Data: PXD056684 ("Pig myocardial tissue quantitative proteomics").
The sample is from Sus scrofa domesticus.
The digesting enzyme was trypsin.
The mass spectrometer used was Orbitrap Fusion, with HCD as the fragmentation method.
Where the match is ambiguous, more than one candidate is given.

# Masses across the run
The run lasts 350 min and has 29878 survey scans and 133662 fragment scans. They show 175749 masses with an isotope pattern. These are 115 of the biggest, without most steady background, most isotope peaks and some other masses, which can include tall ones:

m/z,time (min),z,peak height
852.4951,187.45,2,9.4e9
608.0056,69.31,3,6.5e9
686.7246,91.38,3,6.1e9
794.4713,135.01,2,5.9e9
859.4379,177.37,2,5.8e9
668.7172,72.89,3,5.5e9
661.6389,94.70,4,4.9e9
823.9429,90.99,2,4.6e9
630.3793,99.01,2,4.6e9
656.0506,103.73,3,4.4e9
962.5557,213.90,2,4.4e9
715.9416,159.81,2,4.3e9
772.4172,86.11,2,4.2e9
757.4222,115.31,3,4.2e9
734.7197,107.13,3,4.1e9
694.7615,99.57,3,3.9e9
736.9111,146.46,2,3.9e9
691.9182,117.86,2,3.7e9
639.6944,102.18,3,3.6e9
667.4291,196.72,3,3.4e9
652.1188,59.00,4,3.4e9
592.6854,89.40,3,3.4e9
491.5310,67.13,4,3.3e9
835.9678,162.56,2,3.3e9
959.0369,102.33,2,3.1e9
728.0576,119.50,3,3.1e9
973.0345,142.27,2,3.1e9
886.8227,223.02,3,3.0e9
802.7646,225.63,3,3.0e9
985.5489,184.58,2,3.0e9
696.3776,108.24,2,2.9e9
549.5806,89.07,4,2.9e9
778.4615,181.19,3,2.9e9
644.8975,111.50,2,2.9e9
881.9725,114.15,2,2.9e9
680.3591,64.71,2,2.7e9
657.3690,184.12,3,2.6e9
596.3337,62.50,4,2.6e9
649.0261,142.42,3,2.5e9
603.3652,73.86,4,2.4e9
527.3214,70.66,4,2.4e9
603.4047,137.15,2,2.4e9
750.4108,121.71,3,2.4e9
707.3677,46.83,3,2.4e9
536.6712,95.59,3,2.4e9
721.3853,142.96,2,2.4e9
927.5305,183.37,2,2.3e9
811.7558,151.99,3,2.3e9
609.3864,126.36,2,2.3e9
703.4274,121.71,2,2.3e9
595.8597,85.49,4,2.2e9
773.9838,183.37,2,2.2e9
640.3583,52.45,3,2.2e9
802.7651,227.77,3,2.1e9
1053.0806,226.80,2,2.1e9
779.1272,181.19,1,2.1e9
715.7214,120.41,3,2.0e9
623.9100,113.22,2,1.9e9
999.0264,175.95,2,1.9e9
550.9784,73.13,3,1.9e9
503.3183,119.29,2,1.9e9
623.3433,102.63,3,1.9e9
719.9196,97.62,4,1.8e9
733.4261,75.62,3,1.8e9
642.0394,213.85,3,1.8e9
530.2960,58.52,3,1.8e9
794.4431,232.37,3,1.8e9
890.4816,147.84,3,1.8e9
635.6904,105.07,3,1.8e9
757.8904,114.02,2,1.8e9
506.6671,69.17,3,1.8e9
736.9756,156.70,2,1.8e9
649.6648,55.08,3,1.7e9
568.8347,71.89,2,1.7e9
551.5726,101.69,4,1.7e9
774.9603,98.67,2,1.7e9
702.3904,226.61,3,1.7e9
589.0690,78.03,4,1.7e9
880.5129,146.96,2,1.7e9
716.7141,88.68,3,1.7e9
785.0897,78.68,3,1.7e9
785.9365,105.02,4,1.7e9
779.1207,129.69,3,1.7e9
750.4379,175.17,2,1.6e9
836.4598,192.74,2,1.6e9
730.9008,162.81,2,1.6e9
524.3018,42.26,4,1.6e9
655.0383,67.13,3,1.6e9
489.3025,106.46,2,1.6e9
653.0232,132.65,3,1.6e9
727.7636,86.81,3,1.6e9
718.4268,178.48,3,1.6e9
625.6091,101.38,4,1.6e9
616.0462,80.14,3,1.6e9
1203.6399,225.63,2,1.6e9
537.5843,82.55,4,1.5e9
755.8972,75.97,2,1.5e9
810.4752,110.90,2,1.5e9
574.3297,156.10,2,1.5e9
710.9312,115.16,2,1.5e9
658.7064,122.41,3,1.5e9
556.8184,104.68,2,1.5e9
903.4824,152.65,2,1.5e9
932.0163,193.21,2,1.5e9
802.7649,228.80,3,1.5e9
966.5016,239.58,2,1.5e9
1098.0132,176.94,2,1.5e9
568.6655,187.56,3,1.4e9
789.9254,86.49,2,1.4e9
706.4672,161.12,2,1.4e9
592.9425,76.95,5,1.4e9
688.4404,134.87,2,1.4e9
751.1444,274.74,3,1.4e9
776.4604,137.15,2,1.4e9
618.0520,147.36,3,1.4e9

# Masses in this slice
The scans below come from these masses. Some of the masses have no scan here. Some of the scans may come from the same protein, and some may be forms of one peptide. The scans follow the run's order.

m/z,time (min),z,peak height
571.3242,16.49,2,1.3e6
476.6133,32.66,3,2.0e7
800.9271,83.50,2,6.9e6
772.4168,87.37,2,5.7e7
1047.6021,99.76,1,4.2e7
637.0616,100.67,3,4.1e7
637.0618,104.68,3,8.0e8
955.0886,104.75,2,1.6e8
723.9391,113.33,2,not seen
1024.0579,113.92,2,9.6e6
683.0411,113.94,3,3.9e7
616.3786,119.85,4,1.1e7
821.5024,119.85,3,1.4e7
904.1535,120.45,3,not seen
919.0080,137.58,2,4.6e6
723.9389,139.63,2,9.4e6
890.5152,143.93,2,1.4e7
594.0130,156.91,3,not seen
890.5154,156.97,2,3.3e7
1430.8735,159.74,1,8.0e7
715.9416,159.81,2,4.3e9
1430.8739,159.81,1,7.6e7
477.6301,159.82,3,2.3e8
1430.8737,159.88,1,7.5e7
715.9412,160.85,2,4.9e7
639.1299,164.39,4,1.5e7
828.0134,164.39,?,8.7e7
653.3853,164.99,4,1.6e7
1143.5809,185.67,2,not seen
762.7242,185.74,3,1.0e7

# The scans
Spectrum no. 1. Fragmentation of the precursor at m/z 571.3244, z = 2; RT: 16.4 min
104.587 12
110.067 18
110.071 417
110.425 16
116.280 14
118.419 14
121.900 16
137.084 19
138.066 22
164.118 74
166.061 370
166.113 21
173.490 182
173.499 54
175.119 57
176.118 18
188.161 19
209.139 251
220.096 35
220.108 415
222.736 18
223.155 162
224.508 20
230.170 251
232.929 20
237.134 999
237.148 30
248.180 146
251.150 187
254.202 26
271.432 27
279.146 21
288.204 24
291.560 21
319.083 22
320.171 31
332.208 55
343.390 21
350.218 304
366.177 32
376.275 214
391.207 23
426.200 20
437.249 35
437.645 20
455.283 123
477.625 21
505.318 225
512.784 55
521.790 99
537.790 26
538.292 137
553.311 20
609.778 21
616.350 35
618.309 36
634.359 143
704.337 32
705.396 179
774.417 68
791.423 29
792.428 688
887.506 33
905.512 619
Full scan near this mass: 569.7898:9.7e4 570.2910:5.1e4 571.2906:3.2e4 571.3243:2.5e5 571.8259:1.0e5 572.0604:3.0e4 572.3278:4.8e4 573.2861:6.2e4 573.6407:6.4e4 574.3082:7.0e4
ID: VHLSAEEK[TMT6plex], near certain
Ions assigned: 110.07 [imm H], 209.14 [a2], 223.16 [internal HL-CO], 230.17 [cleaved tag], 237.13 [b2], 251.15 [internal HL], 332.21 [b3-H2O], 350.22 [b3], 376.28 [y1], 437.25 [b4], 505.32 [y2], 512.78 [y7-H2O++], 521.79 [y7++], 616.35 [y3-H2O], 634.36 [y3], 705.40 [y4], 774.42 [y5-H2O], 792.43 [y5], 887.51 [y6-H2O], 905.51 [y6]

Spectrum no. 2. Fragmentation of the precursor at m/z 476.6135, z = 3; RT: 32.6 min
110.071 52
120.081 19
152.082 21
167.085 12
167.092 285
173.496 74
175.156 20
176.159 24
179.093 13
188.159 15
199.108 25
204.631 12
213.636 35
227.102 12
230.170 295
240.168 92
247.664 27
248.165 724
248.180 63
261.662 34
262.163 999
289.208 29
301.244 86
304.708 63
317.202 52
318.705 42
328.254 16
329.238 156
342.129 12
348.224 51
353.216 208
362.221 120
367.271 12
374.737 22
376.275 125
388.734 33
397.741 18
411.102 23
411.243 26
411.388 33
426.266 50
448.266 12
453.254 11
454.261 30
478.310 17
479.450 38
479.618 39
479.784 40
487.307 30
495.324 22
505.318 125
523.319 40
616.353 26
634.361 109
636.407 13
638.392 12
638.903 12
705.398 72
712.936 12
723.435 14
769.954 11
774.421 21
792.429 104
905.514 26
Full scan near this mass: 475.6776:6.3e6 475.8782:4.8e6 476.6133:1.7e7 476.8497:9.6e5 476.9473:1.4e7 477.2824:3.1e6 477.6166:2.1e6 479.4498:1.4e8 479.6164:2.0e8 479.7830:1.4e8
Against scan 1, the neutral mass is about 286.18 Da heavier. Recurring here: that scan's y1, y2, y3, y4, y5 and y6. Moved by the same mass: that scan's b2 to 523.32, b3 to 636.41, b4 to 723.44.
ID: [TMT6plex]-VH[Carbamidomethyl]LSAEEK[TMT6plex], very likely
Ions assigned: 110.07 [imm H], 230.17 [cleaved tag], 262.16 [b2++], 301.24 [a1], 318.71 [b3++], 329.24 [b1], 353.22 [b4-H2O++], 362.22 [b4++], 376.28 [y1], 388.73 [b5-H2O++], 397.74 [b5++], 487.31 [y2-H2O], 495.32 [a2], 505.32 [y2], 523.32 [b2], 616.35 [y3-H2O], 634.36 [y3], 636.41 [b3], 705.40 [y4], 723.44 [b4], 774.42 [y5-H2O], 792.43 [y5], 905.51 [y6]

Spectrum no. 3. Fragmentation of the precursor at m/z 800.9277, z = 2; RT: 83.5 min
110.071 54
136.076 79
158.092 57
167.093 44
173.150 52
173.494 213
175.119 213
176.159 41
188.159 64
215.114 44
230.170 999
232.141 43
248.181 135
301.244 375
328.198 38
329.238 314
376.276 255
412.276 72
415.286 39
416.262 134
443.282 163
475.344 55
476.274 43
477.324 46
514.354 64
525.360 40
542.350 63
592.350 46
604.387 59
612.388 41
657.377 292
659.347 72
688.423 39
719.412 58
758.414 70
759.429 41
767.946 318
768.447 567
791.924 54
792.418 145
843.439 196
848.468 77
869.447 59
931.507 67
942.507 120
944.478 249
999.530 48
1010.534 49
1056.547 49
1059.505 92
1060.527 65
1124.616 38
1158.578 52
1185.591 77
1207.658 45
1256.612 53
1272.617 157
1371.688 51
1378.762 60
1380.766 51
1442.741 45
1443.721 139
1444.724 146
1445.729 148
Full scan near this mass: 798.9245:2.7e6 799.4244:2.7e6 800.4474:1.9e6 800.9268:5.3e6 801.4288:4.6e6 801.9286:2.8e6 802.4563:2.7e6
ID: [TMT6plex]-VNVDE[Carbamidomethyl]VGGEALGR, very likely
Ions assigned: 158.09 [y1-NH3], 175.12 [y1], 215.11 [y2-NH3], 230.17 [cleaved tag], 232.14 [y2], 301.24 [a1], 328.20 [y3-NH3], 329.24 [b1], 415.29 [a2], 416.26 [y4], 443.28 [b2], 514.35 [a3], 542.35 [b3], 657.38 [b4], 659.35 [y7], 758.41 [y8], 791.92 [precursor-H2O++], 792.42 [precursor-NH3++], 843.44 [b5], 942.51 [b6], 944.48 [y9], 999.53 [b7], 1056.55 [b8], 1059.51 [y10], 1158.58 [y11], 1185.59 [b9], 1272.62 [y12]

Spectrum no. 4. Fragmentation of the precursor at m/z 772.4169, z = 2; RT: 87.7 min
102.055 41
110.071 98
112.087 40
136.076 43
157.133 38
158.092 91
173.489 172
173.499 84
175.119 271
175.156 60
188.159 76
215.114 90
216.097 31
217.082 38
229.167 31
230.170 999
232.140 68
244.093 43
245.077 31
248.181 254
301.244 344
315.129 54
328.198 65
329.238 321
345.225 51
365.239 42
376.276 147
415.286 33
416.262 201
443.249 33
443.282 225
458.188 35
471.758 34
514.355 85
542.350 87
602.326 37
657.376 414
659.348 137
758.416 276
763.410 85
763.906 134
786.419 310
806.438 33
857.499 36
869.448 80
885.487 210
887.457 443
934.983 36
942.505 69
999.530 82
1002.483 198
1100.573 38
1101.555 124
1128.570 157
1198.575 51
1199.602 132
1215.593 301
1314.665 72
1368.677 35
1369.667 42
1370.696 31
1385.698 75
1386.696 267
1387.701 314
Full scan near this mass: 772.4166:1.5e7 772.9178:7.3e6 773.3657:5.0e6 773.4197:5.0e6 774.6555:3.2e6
Against scan 3, the neutral mass is about 57.02 Da lighter. The peaks in common include scan 3's b2, b3, b4, y1, y2, y4, y7 and y8. Moved by the same mass: that scan's b5 to 786.42, b6 to 885.49, b7 to 942.51, b8 to 999.53, b9 to 1128.57.
ID: [TMT6plex]-VNVDEVGGEALGR, near certain
Ions assigned: 102.06 [imm E], 112.09 [imm R-NH3], 158.09 [y1-NH3], 175.12 [y1], 215.11 [y2-NH3], 217.08 [internal DE-CO], 230.17 [cleaved tag], 232.14 [y2], 244.09 [internal GGE], 245.08 [internal DE], 301.24 [a1], 315.13 [internal GGEA], 328.20 [y3-NH3], 329.24 [b1], 345.23 [y3], 415.29 [a2], 416.26 [y4], 443.28 [b2], 458.19 [internal NVDE], 514.36 [a3], 542.35 [b3], 602.33 [y6], 657.38 [b4], 659.35 [y7], 758.42 [y8], 763.41 [precursor-H2O++], 763.91 [precursor-NH3++], 786.42 [b5], 869.45 [y9-H2O], 885.49 [b6], 887.46 [y9], 942.51 [b7], 999.53 [b8], 1002.48 [y10], 1100.57 [a9], 1101.56 [y11], 1128.57 [b9], 1198.58 [y12-NH3], 1199.60 [b10], 1215.59 [y12]

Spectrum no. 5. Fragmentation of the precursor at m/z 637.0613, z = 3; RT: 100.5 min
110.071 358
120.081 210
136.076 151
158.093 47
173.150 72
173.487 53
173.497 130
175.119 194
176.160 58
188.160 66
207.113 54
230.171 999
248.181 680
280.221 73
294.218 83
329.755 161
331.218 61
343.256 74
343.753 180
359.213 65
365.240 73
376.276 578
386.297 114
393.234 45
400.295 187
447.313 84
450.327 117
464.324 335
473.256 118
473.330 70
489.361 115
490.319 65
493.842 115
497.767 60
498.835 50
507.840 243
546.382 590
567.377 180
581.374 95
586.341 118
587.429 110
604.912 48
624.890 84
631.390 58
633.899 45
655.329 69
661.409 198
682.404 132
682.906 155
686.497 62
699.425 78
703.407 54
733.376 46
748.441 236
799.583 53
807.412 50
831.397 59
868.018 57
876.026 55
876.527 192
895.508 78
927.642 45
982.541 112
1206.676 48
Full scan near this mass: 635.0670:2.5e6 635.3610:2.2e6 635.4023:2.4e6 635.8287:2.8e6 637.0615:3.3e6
ID: [TMT6plex]-K[TMT6plex]VLQSFSDGLK[TMT6plex], near certain
Ions assigned: 120.08 [imm F], 230.17 [cleaved tag], 294.22 [b1++], 343.75 [b2++], 376.28 [y1], 400.30 [b3++], 464.32 [b4++], 489.36 [y2], 498.84 [b5-H2O++], 507.84 [b5++], 546.38 [y3], 581.37 [b6++], 587.43 [b1], 624.89 [b7++], 631.39 [precursor-NH3+++], 661.41 [y4], 682.40 [b8++], 682.91 [b8++ isotope], 686.50 [b2], 748.44 [y5], 799.58 [b3], 895.51 [y6], 927.64 [b4], 982.54 [y7]

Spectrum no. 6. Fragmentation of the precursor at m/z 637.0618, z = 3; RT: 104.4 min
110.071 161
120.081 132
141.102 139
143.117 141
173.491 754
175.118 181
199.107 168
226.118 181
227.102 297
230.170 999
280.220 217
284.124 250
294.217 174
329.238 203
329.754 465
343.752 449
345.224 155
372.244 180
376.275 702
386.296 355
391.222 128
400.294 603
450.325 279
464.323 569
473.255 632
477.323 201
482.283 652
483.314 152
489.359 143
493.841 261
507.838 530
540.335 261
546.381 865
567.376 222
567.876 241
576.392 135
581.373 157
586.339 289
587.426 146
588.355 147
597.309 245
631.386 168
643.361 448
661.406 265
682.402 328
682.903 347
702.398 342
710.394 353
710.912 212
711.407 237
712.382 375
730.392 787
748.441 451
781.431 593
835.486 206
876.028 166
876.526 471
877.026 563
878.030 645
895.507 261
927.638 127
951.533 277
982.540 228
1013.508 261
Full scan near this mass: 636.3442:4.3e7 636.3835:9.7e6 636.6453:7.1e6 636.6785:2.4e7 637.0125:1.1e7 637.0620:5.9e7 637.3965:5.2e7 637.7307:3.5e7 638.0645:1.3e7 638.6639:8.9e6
Same precursor as scan 5, but 4 min later. Recurring here: scan 5's b8++, y1, y2, y3, y4, y5, y6 and y7.
ID: [TMT6plex]-K[TMT6plex]VLQSFSDGLK[TMT6plex], near certain
Ions assigned: 120.08 [imm F], 230.17 [cleaved tag], 294.22 [b1++], 343.75 [b2++], 376.28 [y1], 400.29 [b3++], 464.32 [b4++], 489.36 [y2], 507.84 [b5++], 546.38 [y3], 581.37 [b6++], 587.43 [b1], 631.39 [precursor-NH3+++], 661.41 [y4], 682.40 [b8++], 682.90 [b8++ isotope], 702.40 [b9-NH3++], 710.91 [b9++], 711.41 [b9++ isotope], 748.44 [y5], 895.51 [y6], 927.64 [b4], 982.54 [y7]
Likely also present: [TMT6plex]-QDLGSPEGIALDHLGR (3+, m/z 636.34): 175.12 [y1], 345.22 [y3], 473.26 [b2], 482.28 [y4], 586.34 [b3], 597.31 [y5], 643.36 [b4], 710.39 [y6], 730.39 [b5], 781.43 [y7], 951.53 [y9], 1013.51 [b8]

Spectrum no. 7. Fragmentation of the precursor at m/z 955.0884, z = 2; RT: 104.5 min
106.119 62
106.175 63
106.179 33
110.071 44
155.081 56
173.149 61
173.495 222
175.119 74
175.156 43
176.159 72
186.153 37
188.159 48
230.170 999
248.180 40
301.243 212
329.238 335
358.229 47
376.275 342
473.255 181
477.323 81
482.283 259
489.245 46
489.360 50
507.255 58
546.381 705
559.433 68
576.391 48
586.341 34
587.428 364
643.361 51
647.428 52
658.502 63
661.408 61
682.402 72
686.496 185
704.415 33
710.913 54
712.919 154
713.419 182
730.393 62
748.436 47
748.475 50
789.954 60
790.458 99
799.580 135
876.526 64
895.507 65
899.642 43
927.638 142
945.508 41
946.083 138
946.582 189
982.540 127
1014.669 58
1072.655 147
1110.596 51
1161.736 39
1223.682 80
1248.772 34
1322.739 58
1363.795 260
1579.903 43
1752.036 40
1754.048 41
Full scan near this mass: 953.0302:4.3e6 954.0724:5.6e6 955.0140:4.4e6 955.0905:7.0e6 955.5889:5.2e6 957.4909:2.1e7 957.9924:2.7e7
The same neutral mass as scan 5, at another charge, but 4 min later. Recurring here: that scan's b8++, y1, y2, y3, y4, y5, y6 and y7.
ID: [TMT6plex]-K[TMT6plex]VLQSFSDGLK[TMT6plex], near certain
Ions assigned: 230.17 [cleaved tag], 376.28 [y1], 489.36 [y2], 546.38 [y3], 559.43 [a1], 587.43 [b1], 658.50 [a2], 661.41 [y4], 682.40 [b8++], 686.50 [b2], 710.91 [b9++], 748.44 [y5], 799.58 [b3], 895.51 [y6], 899.64 [a4], 927.64 [b4], 946.08 [precursor-H2O++], 946.58 [precursor-NH3++], 982.54 [y7], 1014.67 [b5], 1110.60 [y8], 1161.74 [b6], 1223.68 [y9], 1248.77 [b7], 1322.74 [y10], 1363.80 [b8]
Likely also present: [TMT6plex]-VPGPPGTPQVTAVTK[TMT6plex] (2+, m/z 954.07): 477.32 [y2], 576.39 [y3], 647.43 [y4], 748.48 [y5], 1072.66 [y8]

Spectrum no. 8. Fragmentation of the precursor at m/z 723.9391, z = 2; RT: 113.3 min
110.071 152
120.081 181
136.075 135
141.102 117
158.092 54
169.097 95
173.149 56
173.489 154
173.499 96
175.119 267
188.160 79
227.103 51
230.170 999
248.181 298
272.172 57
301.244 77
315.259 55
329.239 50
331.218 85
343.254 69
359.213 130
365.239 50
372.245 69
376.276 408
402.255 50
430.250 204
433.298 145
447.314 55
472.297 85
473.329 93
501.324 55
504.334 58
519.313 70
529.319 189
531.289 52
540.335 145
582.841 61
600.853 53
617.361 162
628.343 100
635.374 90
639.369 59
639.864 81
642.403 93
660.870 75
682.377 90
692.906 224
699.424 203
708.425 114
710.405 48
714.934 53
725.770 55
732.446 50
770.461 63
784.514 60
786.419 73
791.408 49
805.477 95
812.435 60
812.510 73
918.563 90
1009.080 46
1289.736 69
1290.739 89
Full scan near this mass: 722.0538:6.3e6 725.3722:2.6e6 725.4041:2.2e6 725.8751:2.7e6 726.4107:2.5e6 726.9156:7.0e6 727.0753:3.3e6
ID: [TMT6plex]-EAVLGLW[Oxidation]GK[TMT6plex], very likely
Ions assigned: 230.17 [cleaved tag], 331.22 [a1], 359.21 [b1], 376.28 [y1], 402.26 [a2], 430.25 [b2], 433.30 [y2], 501.32 [a3], 529.32 [b3], 617.36 [y3-H2O], 635.37 [y3], 642.40 [b4], 699.42 [b5], 714.93 [precursor-H2O++], 784.51 [a6], 805.48 [y5], 812.51 [b6], 918.56 [y6]

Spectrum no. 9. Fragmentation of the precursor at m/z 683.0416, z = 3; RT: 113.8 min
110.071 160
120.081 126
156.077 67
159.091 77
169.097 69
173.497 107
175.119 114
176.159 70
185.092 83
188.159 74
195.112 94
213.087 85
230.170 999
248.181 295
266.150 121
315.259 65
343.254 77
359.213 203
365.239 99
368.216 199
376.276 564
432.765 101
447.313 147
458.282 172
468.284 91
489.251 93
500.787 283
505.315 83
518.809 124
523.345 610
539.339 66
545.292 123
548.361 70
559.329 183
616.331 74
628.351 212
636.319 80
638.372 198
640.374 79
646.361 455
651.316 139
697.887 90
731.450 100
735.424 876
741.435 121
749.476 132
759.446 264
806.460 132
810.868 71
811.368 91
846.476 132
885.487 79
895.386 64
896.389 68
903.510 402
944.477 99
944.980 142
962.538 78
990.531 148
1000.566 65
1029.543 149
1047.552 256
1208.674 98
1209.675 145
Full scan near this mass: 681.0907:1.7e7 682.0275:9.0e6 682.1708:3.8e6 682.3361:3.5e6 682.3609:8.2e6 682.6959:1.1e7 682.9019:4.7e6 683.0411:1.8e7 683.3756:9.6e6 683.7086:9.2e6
ID: [TMT6plex]-EVTSISGSGPPAPDFK[TMT6plex], near certain
Ions assigned: 120.08 [imm F], 169.10 [internal PA], 185.09 [internal PD-CO], 195.11 [internal PP], 213.09 [internal PD], 230.17 [cleaved tag], 266.15 [internal PPA], 359.21 [b1], 368.22 [y4++], 376.28 [y1], 458.28 [b2], 500.79 [y7++], 523.35 [y2], 559.33 [b3], 628.35 [b4-H2O], 638.37 [y3], 646.36 [b4], 731.45 [a5], 735.42 [y4], 741.44 [b5-H2O], 759.45 [b5], 806.46 [y5], 846.48 [b6], 885.49 [b7-H2O], 962.54 [a8], 990.53 [b8], 1000.57 [y7], 1029.54 [b9-H2O], 1047.55 [b9]

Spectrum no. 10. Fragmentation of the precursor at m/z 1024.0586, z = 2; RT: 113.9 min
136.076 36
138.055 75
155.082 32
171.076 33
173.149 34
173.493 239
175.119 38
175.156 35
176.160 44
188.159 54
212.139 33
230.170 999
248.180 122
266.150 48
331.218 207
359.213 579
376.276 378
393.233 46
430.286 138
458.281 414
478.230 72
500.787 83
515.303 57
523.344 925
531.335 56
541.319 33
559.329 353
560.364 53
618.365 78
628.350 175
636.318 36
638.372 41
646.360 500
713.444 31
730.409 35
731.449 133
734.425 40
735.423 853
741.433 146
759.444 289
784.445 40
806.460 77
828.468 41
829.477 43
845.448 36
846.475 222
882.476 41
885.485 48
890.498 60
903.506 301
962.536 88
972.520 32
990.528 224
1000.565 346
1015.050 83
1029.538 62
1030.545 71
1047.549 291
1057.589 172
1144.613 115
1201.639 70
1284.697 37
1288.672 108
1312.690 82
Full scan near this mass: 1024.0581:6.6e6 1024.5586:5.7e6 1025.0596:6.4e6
The same neutral mass as scan 9, in a different charge state and at about the same time. Shared peaks include scan 9's b8, b9, y1, y2, y3, y4, y5 and y7.
ID: [TMT6plex]-EVTSISGSGPPAPDFK[TMT6plex], near certain
Ions assigned: 155.08 [internal GP], 230.17 [cleaved tag], 266.15 [internal PPA], 331.22 [a1], 359.21 [b1], 376.28 [y1], 430.29 [a2], 458.28 [b2], 478.23 [internal PPAPD], 523.34 [y2], 531.34 [a3], 541.32 [b3-H2O], 559.33 [b3], 618.37 [a4], 628.35 [b4-H2O], 638.37 [y3], 646.36 [b4], 731.45 [a5], 735.42 [y4], 741.43 [b5-H2O], 759.44 [b5], 806.46 [y5], 828.47 [b6-H2O], 829.48 [b6-H2O isotope], 846.48 [b6], 885.49 [b7-H2O], 903.51 [b7], 962.54 [a8], 972.52 [b8-H2O], 990.53 [b8], 1000.57 [y7], 1015.05 [precursor-H2O++], 1029.54 [b9-H2O], 1030.55 [b9-H2O isotope], 1047.55 [b9], 1057.59 [y8], 1144.61 [b10], 1201.64 [y10], 1284.70 [a12], 1288.67 [y11], 1312.69 [b12]

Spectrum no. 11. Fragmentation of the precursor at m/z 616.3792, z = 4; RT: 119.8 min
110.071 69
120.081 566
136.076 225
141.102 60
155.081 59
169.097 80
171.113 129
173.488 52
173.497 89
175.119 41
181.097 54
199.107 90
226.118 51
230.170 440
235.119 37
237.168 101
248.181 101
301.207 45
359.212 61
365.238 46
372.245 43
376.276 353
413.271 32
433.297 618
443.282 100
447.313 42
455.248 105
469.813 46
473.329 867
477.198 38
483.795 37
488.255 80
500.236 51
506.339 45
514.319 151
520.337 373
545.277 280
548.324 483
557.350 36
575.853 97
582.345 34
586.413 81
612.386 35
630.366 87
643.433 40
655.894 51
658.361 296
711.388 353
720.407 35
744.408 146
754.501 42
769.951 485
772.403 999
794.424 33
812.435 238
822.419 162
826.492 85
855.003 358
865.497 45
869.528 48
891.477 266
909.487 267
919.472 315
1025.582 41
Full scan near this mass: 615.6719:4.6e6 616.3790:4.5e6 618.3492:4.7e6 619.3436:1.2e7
ID: [TMT6plex]-AAAAPAK[TMT6plex]PSSLDLGPALPK[TMT6plex], near certain
Ions assigned: 226.12 [internal GPA], 230.17 [cleaved tag], 237.17 [y2++], 301.21 [b1], 372.25 [b2], 376.28 [y1], 443.28 [b3], 473.33 [y2], 500.24 [internal PSSLD], 514.32 [b4], 520.34 [b7++], 586.41 [y3], 655.89 [b10++], 754.50 [y5], 769.95 [b12++], 826.49 [b13++], 855.00 [b14++]

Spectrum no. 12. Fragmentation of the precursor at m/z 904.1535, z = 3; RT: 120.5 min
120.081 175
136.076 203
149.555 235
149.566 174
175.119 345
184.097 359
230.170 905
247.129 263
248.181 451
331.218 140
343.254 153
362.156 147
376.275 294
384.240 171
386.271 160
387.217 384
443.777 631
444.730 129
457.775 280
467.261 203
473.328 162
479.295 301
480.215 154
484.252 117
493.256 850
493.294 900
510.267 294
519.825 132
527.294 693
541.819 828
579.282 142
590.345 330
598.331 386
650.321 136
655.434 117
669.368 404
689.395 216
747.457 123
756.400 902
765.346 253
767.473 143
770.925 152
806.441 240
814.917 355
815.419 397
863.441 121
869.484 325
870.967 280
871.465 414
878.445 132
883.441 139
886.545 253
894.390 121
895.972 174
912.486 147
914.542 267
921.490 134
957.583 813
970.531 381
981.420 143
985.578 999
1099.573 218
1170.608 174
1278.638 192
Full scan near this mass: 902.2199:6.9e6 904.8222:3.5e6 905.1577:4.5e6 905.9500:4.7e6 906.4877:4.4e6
ID: [TMT6plex]-RPLGNFAPPPTYAETLSAAPPASR, near certain
Ions assigned: 120.08 [imm F], 136.08 [imm Y], 175.12 [y1], 230.17 [cleaved tag], 384.24 [b5++], 386.27 [b1], 457.78 [b6++], 493.29 [b7++], 510.27 [y5-NH3], 527.29 [y5], 541.82 [b8++], 590.35 [b9++], 598.33 [y6], 669.37 [y7], 689.40 [b11++], 756.40 [y8], 767.47 [b5], 770.93 [b12++], 806.44 [b13++], 814.92 [y16++], 815.42 [y16++ isotope], 863.44 [y17++], 869.48 [y9], 870.97 [b14++], 871.47 [b14++ isotope], 886.55 [a6], 912.49 [b15-H2O++], 914.54 [b6], 921.49 [b15++], 957.58 [a7], 970.53 [y10], 985.58 [b7], 1099.57 [y11], 1170.61 [y12]

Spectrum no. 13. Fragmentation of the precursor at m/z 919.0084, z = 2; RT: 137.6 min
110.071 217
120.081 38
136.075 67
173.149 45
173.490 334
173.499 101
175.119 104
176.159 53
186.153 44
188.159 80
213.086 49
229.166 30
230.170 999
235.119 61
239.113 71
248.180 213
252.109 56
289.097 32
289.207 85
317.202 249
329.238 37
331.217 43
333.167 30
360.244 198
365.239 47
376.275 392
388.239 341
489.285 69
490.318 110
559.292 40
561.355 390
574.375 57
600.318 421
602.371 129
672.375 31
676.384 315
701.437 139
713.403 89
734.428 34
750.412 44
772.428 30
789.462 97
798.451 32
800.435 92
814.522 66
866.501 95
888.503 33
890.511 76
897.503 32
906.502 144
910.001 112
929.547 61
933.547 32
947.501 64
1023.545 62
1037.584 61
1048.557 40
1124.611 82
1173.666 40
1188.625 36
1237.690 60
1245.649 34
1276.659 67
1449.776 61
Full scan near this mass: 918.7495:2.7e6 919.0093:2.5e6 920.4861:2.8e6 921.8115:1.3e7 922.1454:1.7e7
ID: [TMT6plex]-SAPDISFTIDANK[TMT6plex], near certain
Ions assigned: 120.08 [imm F], 213.09 [internal PD], 230.17 [cleaved tag], 289.21 [a1], 317.20 [b1], 360.24 [a2], 376.28 [y1], 388.24 [b2], 490.32 [y2], 561.36 [y3], 600.32 [b4], 676.38 [y4], 713.40 [b5], 789.46 [y5], 800.44 [b6], 890.51 [y6], 910.00 [precursor-H2O++], 947.50 [b7], 1037.58 [y7], 1048.56 [b8], 1124.61 [y8], 1237.69 [y9], 1276.66 [b10], 1449.78 [y11]

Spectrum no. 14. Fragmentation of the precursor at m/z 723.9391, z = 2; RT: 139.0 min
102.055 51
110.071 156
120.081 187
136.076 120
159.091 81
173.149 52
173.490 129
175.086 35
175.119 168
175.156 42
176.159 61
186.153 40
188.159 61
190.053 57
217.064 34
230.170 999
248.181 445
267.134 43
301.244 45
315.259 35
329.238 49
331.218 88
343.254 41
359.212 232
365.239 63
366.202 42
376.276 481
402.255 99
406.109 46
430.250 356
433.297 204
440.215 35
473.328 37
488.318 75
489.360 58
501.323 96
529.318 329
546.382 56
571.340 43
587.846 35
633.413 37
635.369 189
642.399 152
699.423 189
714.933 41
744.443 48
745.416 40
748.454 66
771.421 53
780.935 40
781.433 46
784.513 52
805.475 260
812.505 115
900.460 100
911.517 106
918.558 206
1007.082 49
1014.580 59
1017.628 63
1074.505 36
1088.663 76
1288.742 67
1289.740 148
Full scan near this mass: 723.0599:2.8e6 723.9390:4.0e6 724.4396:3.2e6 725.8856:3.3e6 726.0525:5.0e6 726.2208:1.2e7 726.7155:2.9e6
Same precursor as scan 8, but 26 min later. Recurring here: scan 8's b4, b5, b6, y1, y2, y3, y5 and y6.
ID: [TMT6plex]-EAVLGLW[Oxidation]GK[TMT6plex], very likely
Ions assigned: 102.06 [imm E], 159.09 [imm W], 230.17 [cleaved tag], 331.22 [a1], 359.21 [b1], 376.28 [y1], 402.26 [a2], 430.25 [b2], 433.30 [y2], 501.32 [a3], 529.32 [b3], 635.37 [y3], 642.40 [b4], 699.42 [b5], 714.93 [precursor-H2O++], 748.45 [y4], 784.51 [a6], 805.48 [y5], 812.51 [b6], 918.56 [y6], 1014.58 [b7], 1017.63 [y7], 1088.66 [y8]

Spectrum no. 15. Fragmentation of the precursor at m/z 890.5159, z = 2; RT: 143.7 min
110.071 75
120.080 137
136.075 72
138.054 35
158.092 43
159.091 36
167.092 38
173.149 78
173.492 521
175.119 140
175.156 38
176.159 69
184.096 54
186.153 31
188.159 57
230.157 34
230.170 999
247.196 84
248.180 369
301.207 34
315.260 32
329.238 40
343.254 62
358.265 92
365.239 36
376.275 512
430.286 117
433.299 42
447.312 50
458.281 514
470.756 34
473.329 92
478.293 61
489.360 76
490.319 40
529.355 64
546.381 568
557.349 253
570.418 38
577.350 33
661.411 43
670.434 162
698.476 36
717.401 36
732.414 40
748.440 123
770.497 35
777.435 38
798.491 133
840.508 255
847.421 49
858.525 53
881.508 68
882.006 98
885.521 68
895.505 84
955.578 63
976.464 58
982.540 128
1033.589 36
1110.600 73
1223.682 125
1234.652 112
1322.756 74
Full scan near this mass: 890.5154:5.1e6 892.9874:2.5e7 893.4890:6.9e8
Compared with scan 5, this peptide measures about 129.14 Da lighter. Recurring here: that scan's y1, y2, y3, y4, y5, y6 and y7. Shifted by that mass: that scan's b1 to 458.28, b2 to 557.35, b3 to 670.43, b4 to 798.49.
ID: [TMT6plex]-K[Succinyl]VLQSFSDGLK[TMT6plex], very likely
Ions assigned: 120.08 [imm F], 230.17 [cleaved tag], 358.27 [y1-H2O], 376.28 [y1], 430.29 [a1], 458.28 [b1], 489.36 [y2], 529.36 [a2], 546.38 [y3], 557.35 [b2], 661.41 [y4], 670.43 [b3], 748.44 [y5], 770.50 [a4], 798.49 [b4], 881.51 [precursor-H2O++], 882.01 [precursor-NH3++], 885.52 [b5], 895.51 [y6], 982.54 [y7], 1110.60 [y8], 1223.68 [y9], 1234.65 [b8], 1322.76 [y10]

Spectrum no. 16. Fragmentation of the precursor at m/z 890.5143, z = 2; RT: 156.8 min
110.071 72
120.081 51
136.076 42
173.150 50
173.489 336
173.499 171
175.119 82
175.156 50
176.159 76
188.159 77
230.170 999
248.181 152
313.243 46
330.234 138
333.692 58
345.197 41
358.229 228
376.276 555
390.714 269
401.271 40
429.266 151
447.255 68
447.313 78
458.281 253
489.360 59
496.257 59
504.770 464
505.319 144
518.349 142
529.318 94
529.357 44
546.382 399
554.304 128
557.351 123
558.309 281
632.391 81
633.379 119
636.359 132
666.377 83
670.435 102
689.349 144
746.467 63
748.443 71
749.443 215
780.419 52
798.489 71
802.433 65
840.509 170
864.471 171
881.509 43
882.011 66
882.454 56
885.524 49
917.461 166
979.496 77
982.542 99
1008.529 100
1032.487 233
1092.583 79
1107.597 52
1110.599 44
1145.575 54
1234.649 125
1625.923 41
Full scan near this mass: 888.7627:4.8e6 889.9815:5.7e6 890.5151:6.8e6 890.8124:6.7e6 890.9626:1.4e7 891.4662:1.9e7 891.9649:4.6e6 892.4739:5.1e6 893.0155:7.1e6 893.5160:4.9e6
The same precursor as scan 15, but 13 min later. Recurring here: scan 15's b5, b8, y1, y2, y3, y5, y7 and y8.
ID: [TMT6plex]-K[Succinyl]VLQSFSDGLK[TMT6plex], very likely
Ions assigned: 120.08 [imm F], 230.17 [cleaved tag], 376.28 [y1], 458.28 [b1], 489.36 [y2], 529.36 [a2], 546.38 [y3], 557.35 [b2], 670.44 [b3], 748.44 [y5], 798.49 [b4], 881.51 [precursor-H2O++], 882.01 [precursor-NH3++], 885.52 [b5], 982.54 [y7], 1092.58 [y8-H2O], 1110.60 [y8], 1234.65 [b8]

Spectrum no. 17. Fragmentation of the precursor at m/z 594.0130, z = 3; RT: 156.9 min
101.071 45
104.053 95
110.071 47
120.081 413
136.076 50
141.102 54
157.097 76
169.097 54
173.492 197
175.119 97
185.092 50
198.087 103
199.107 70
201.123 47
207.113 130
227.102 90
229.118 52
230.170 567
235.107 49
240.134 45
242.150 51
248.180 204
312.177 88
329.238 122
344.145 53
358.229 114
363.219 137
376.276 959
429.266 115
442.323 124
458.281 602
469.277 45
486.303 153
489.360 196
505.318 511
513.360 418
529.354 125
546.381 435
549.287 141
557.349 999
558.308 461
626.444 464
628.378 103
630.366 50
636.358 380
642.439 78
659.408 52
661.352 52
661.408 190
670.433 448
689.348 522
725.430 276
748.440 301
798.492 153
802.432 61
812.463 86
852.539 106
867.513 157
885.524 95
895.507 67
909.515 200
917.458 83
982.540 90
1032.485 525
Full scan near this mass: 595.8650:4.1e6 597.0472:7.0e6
Same neutral mass as scan 15, at another charge, but 13 min later. Shared peaks include scan 15's b5, y1, y2, y3, y4, y5, y6 and y7.
ID: [TMT6plex]-K[Succinyl]VLQSFSDGLK[TMT6plex], very likely
Ions assigned: 101.07 [imm Q], 120.08 [imm F], 207.11 [internal SF-CO], 230.17 [cleaved tag], 235.11 [internal SF], 242.15 [internal LQ], 376.28 [y1], 458.28 [b1], 489.36 [y2], 529.35 [a2], 546.38 [y3], 557.35 [b2], 642.44 [a3], 661.41 [y4], 670.43 [b3], 748.44 [y5], 798.49 [b4], 867.51 [b5-H2O], 885.52 [b5], 895.51 [y6], 982.54 [y7]

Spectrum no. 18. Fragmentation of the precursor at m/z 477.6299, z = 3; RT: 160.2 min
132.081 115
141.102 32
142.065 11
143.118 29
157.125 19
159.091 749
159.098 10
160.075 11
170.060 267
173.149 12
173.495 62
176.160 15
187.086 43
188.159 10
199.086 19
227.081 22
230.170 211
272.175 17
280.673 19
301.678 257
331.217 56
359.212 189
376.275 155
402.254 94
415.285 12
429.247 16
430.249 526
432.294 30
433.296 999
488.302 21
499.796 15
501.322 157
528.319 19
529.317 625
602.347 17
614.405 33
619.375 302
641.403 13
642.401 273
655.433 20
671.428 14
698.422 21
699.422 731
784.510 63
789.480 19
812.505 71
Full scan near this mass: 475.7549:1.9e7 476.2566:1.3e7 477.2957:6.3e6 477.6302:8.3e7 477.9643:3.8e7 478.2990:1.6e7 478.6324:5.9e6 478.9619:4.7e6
Relative to scan 8, the neutral mass is about 16.00 Da lighter. The peaks in common include scan 8's b1, b2, b3, b4, b5, b6, y1 and y2. Moved by the same mass: scan 8's y3 to 619.38, y5 to 789.48.
ID: [TMT6plex]-EAVLGLWGK[TMT6plex], near certain
Ions assigned: 159.09 [imm W], 230.17 [cleaved tag], 301.68 [y3-NH3++], 331.22 [a1], 359.21 [b1], 376.28 [y1], 402.25 [a2], 415.29 [y2-H2O], 430.25 [b2], 433.30 [y2], 501.32 [y7++], 529.32 [b3], 602.35 [y3-NH3], 614.41 [a4], 619.38 [y3], 642.40 [b4], 671.43 [a5], 699.42 [b5], 784.51 [a6], 789.48 [y5], 812.51 [b6]

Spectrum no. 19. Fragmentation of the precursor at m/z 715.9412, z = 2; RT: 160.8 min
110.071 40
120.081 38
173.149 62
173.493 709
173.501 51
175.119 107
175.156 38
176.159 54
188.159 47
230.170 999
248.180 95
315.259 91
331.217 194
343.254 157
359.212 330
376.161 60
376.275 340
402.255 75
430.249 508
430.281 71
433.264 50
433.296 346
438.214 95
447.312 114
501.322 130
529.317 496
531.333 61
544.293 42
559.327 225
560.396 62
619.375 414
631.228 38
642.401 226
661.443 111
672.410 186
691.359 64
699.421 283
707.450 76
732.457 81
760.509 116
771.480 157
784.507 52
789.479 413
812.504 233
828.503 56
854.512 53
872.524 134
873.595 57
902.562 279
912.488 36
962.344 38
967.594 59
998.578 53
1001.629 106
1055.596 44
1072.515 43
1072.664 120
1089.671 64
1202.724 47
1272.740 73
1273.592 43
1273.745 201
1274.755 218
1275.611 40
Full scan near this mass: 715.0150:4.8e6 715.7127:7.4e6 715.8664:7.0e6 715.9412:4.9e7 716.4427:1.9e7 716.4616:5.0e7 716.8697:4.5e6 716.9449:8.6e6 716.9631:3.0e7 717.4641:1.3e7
The same neutral mass as scan 18, at another charge. Shared peaks include scan 18's b4, b5, b6, y1, y2, y3, y5 and y7++.
ID: [TMT6plex]-EAVLGLWGK[TMT6plex], near certain
Ions assigned: 230.17 [cleaved tag], 331.22 [a1], 359.21 [b1], 376.28 [y1], 402.26 [a2], 430.25 [b2], 433.30 [y2], 501.32 [y7++], 529.32 [b3], 619.38 [y3], 642.40 [b4], 699.42 [b5], 732.46 [y4], 784.51 [a6], 789.48 [y5], 812.50 [b6], 902.56 [y6], 998.58 [b7], 1001.63 [y7], 1055.60 [b8], 1072.66 [y8]
Likely also present: [TMT6plex]-LSEIVTLAK[TMT6plex] (2+, m/z 716.46): 430.28 [b2], 447.31 [y2], 559.33 [b3], 560.40 [y3], 661.44 [y4], 672.41 [b4], 760.51 [y5], 771.48 [b5], 872.52 [b6], 873.60 [y6], 1089.67 [y8]

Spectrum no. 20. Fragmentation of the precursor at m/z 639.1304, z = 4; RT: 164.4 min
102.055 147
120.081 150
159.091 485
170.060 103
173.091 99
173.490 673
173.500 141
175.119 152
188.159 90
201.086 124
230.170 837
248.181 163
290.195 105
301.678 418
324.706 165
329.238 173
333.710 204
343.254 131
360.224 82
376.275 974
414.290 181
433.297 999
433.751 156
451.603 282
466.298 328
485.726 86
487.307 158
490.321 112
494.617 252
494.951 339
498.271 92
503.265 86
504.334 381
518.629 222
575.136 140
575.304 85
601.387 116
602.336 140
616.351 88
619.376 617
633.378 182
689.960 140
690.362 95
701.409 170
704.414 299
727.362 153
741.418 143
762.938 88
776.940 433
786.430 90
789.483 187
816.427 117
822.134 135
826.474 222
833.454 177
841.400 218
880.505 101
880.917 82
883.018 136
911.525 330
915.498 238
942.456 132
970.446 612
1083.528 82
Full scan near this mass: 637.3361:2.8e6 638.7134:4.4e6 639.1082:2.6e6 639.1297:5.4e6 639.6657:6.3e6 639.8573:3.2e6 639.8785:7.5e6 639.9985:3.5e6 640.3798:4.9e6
Against scan 18, the neutral mass is about 1122.62 Da heavier. The peaks in common include scan 18's y1, y2, y3 and y5.
ID: [TMT6plex]-VHLSAEEK[TMT6plex]EAVLGLWGK[TMT6plex], near certain
Ions assigned: 102.06 [imm E], 159.09 [imm W], 173.09 [internal AE-CO], 201.09 [internal AE], 230.17 [cleaved tag], 290.20 [b3++], 301.68 [y3-NH3++], 324.71 [b4-H2O++], 329.24 [b1], 333.71 [b4++], 360.22 [b5-H2O++], 376.28 [y1], 433.30 [y2], 433.75 [b6++], 451.60 [b8+++], 466.30 [b2], 487.31 [internal EK[TMT6plex]], 494.62 [b9+++], 494.95 [b9+++ isotope], 498.27 [b7++], 616.35 [internal EEK[TMT6plex]], 619.38 [y3], 741.42 [b9++], 776.94 [b10++], 789.48 [y5], 826.47 [b11++], 883.02 [b12++], 911.53 [b13++]

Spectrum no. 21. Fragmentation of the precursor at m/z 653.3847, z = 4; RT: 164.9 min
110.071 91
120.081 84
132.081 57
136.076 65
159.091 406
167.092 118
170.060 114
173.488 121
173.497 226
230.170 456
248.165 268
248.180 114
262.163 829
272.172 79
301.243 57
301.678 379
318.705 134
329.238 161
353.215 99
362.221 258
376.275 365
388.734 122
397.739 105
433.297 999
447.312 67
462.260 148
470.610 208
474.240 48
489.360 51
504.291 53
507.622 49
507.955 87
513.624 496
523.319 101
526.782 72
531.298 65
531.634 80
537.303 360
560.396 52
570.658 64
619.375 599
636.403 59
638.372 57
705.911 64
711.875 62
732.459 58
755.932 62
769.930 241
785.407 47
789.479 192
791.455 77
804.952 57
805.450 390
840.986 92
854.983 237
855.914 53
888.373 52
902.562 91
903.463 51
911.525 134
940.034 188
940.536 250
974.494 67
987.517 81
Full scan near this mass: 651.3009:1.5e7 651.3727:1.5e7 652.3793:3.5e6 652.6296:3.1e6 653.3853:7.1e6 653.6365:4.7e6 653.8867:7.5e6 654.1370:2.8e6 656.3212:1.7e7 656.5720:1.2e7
Compared with scan 20, this peptide measures about 57.02 Da heavier. Shared peaks include scan 20's b1, y1, y2, y3 and y5. Shifted by that mass, divided by the ion's charge: that scan's b2 to 523.32, b3++ to 318.71, b4++ to 362.22, b6++ to 462.26, b7++ to 526.78.
ID: [TMT6plex]-VH[Carbamidomethyl]LSAEEK[TMT6plex]EAVLGLWGK[TMT6plex], very likely
Ions assigned: 110.07 [imm H], 159.09 [imm W], 230.17 [cleaved tag], 262.16 [b2++], 301.24 [a1], 301.68 [y3-NH3++], 318.71 [b3++], 329.24 [b1], 353.22 [b4-H2O++], 362.22 [b4++], 376.28 [y1], 388.73 [b5-H2O++], 397.74 [b5++], 433.30 [y2], 462.26 [b6++], 470.61 [b8+++], 513.62 [b9+++], 523.32 [b2], 526.78 [b7++], 537.30 [b10+++], 619.38 [y3], 636.40 [b3], 732.46 [y4], 769.93 [b9++], 789.48 [y5], 805.45 [b10++], 854.98 [b11++], 902.56 [y6], 911.53 [b12++], 940.03 [b13++], 940.54 [b13++ isotope]

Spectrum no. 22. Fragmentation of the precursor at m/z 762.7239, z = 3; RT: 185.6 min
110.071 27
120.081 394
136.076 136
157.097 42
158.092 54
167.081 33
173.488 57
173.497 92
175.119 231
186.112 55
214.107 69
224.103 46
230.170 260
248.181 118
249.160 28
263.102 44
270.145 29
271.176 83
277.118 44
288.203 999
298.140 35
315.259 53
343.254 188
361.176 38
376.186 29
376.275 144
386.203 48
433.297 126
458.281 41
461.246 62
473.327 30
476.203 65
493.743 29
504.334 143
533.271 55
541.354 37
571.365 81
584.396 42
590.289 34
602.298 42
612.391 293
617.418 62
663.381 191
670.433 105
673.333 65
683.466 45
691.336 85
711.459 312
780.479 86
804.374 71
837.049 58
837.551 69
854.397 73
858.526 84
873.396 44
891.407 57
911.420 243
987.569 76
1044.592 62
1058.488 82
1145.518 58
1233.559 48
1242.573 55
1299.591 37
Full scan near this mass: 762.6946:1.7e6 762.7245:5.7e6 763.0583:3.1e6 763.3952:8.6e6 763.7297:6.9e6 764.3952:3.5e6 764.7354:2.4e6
ID: [TMT6plex]-LPTAVFEGPSFGYTEQSAR, near certain
Ions assigned: 120.08 [imm F], 136.08 [imm Y], 158.09 [y1-NH3], 175.12 [y1], 230.17 [cleaved tag], 270.15 [internal PTA], 277.12 [internal FE], 315.26 [a1], 343.25 [b1], 376.19 [internal VFE], 461.25 [y4], 541.35 [b3], 584.40 [a4], 590.29 [y5], 612.39 [b4], 683.47 [a5], 691.34 [y6], 711.46 [b5], 854.40 [y7], 858.53 [b6], 911.42 [y8], 987.57 [b7], 1044.59 [b8], 1058.49 [y9], 1145.52 [y10], 1242.57 [y11], 1299.59 [y12]

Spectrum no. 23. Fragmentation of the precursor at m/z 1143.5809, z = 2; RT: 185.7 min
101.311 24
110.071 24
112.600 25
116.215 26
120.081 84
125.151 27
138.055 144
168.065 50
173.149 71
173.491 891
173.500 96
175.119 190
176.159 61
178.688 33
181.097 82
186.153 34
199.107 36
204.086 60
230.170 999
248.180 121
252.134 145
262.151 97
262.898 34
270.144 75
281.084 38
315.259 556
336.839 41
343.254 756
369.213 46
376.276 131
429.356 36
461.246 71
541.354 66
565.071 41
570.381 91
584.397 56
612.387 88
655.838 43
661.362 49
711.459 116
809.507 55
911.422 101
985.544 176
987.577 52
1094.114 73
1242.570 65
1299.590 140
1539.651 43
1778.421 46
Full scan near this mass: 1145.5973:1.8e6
Same neutral mass as scan 22, at another charge and at about the same time. Recurring here: scan 22's b4, b5, b7, y1, y4, y8, y11 and y12.
ID: [TMT6plex]-LPTAVFEGPSFGYTEQSAR, near certain
Ions assigned: 120.08 [imm F], 175.12 [y1], 230.17 [cleaved tag], 252.13 [internal PTA-H2O], 270.14 [internal PTA], 315.26 [a1], 343.25 [b1], 369.21 [internal PTAV], 461.25 [y4], 541.35 [b3], 584.40 [a4], 612.39 [b4], 711.46 [b5], 911.42 [y8], 987.58 [b7], 1242.57 [y11], 1299.59 [y12]

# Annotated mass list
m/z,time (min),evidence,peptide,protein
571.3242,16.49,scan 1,VHLSAEEK[TMT6plex],HBB (or a close relative)
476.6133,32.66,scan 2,[TMT6plex]-VH[Carbamidomethyl]LSAEEK[TMT6plex],HBB (or a close relative)
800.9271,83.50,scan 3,[TMT6plex]-VNVDE[Carbamidomethyl]VGGEALGR,HBB (or a close relative)
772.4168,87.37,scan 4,[TMT6plex]-VNVDEVGGEALGR,HBB (or a close relative)
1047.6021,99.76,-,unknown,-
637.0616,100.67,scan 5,[TMT6plex]-K[TMT6plex]VLQSFSDGLK[TMT6plex],HBB (or a close relative)
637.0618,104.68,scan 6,[TMT6plex]-K[TMT6plex]VLQSFSDGLK[TMT6plex],HBB (or a close relative)
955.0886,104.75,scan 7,[TMT6plex]-K[TMT6plex]VLQSFSDGLK[TMT6plex],HBB (or a close relative)
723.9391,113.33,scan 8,[TMT6plex]-EAVLGLW[Oxidation]GK[TMT6plex],HBB (or a close relative)
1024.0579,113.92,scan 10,[TMT6plex]-EVTSISGSGPPAPDFK[TMT6plex],Synaptopodin (A0A8D1PNB7)
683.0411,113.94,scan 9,[TMT6plex]-EVTSISGSGPPAPDFK[TMT6plex],Synaptopodin (A0A8D1PNB7)
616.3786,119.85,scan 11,[TMT6plex]-AAAAPAK[TMT6plex]PSSLDLGPALPK[TMT6plex],Synaptopodin (A0A8D1PNB7)
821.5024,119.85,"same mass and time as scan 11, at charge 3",[TMT6plex]-AAAAPAK[TMT6plex]PSSLDLGPALPK[TMT6plex],Synaptopodin (A0A8D1PNB7)
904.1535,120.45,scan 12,[TMT6plex]-RPLGNFAPPPTYAETLSAAPPASR,Synaptopodin (A0A8D1PNB7)
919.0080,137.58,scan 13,[TMT6plex]-SAPDISFTIDANK[TMT6plex],DTNA
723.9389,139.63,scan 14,[TMT6plex]-EAVLGLW[Oxidation]GK[TMT6plex],HBB (or a close relative)
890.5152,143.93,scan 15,[TMT6plex]-K[Succinyl]VLQSFSDGLK[TMT6plex],HBB (or a close relative)
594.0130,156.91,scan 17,[TMT6plex]-K[Succinyl]VLQSFSDGLK[TMT6plex],HBB (or a close relative)
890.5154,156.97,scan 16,[TMT6plex]-K[Succinyl]VLQSFSDGLK[TMT6plex],HBB (or a close relative)
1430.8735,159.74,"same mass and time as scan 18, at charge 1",[TMT6plex]-EAVLGLWGK[TMT6plex],HBB (or a close relative)
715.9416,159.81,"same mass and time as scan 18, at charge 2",[TMT6plex]-EAVLGLWGK[TMT6plex],HBB (or a close relative)
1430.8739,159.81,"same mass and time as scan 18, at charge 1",[TMT6plex]-EAVLGLWGK[TMT6plex],HBB (or a close relative)
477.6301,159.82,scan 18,[TMT6plex]-EAVLGLWGK[TMT6plex],HBB (or a close relative)
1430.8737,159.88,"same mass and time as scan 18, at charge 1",[TMT6plex]-EAVLGLWGK[TMT6plex],HBB (or a close relative)
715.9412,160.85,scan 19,[TMT6plex]-EAVLGLWGK[TMT6plex],HBB (or a close relative)
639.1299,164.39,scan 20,[TMT6plex]-VHLSAEEK[TMT6plex]EAVLGLWGK[TMT6plex],HBB (or a close relative)
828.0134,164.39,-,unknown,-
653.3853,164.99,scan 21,[TMT6plex]-VH[Carbamidomethyl]LSAEEK[TMT6plex]EAVLGLWGK[TMT6plex],HBB (or a close relative)
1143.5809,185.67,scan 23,[TMT6plex]-LPTAVFEGPSFGYTEQSAR,DTNA
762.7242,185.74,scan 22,[TMT6plex]-LPTAVFEGPSFGYTEQSAR,DTNA

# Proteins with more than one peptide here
- Scans 1, 2, 3, 4, 5, 6, 7, 8, 14, 15, 16, 17, 18, 19, 20 and 21: 5 peptides of Hemoglobin subunit beta (HBB, P02067). These scans cover residues 2-31 and 67-77 of its 147 residues.
- Scans 9, 10, 11 and 12: 3 peptides of Synaptopodin (A0A8D1PNB7). These scans cover residues 538-553, 676-699 and 952-970 of its 1246 residues.
- Scans 13, 22 and 23: 2 peptides of Dystrobrevin alpha (DTNA, A0A8D0QKB7). These scans cover residues 197-215 and 475-487 of its 760 residues.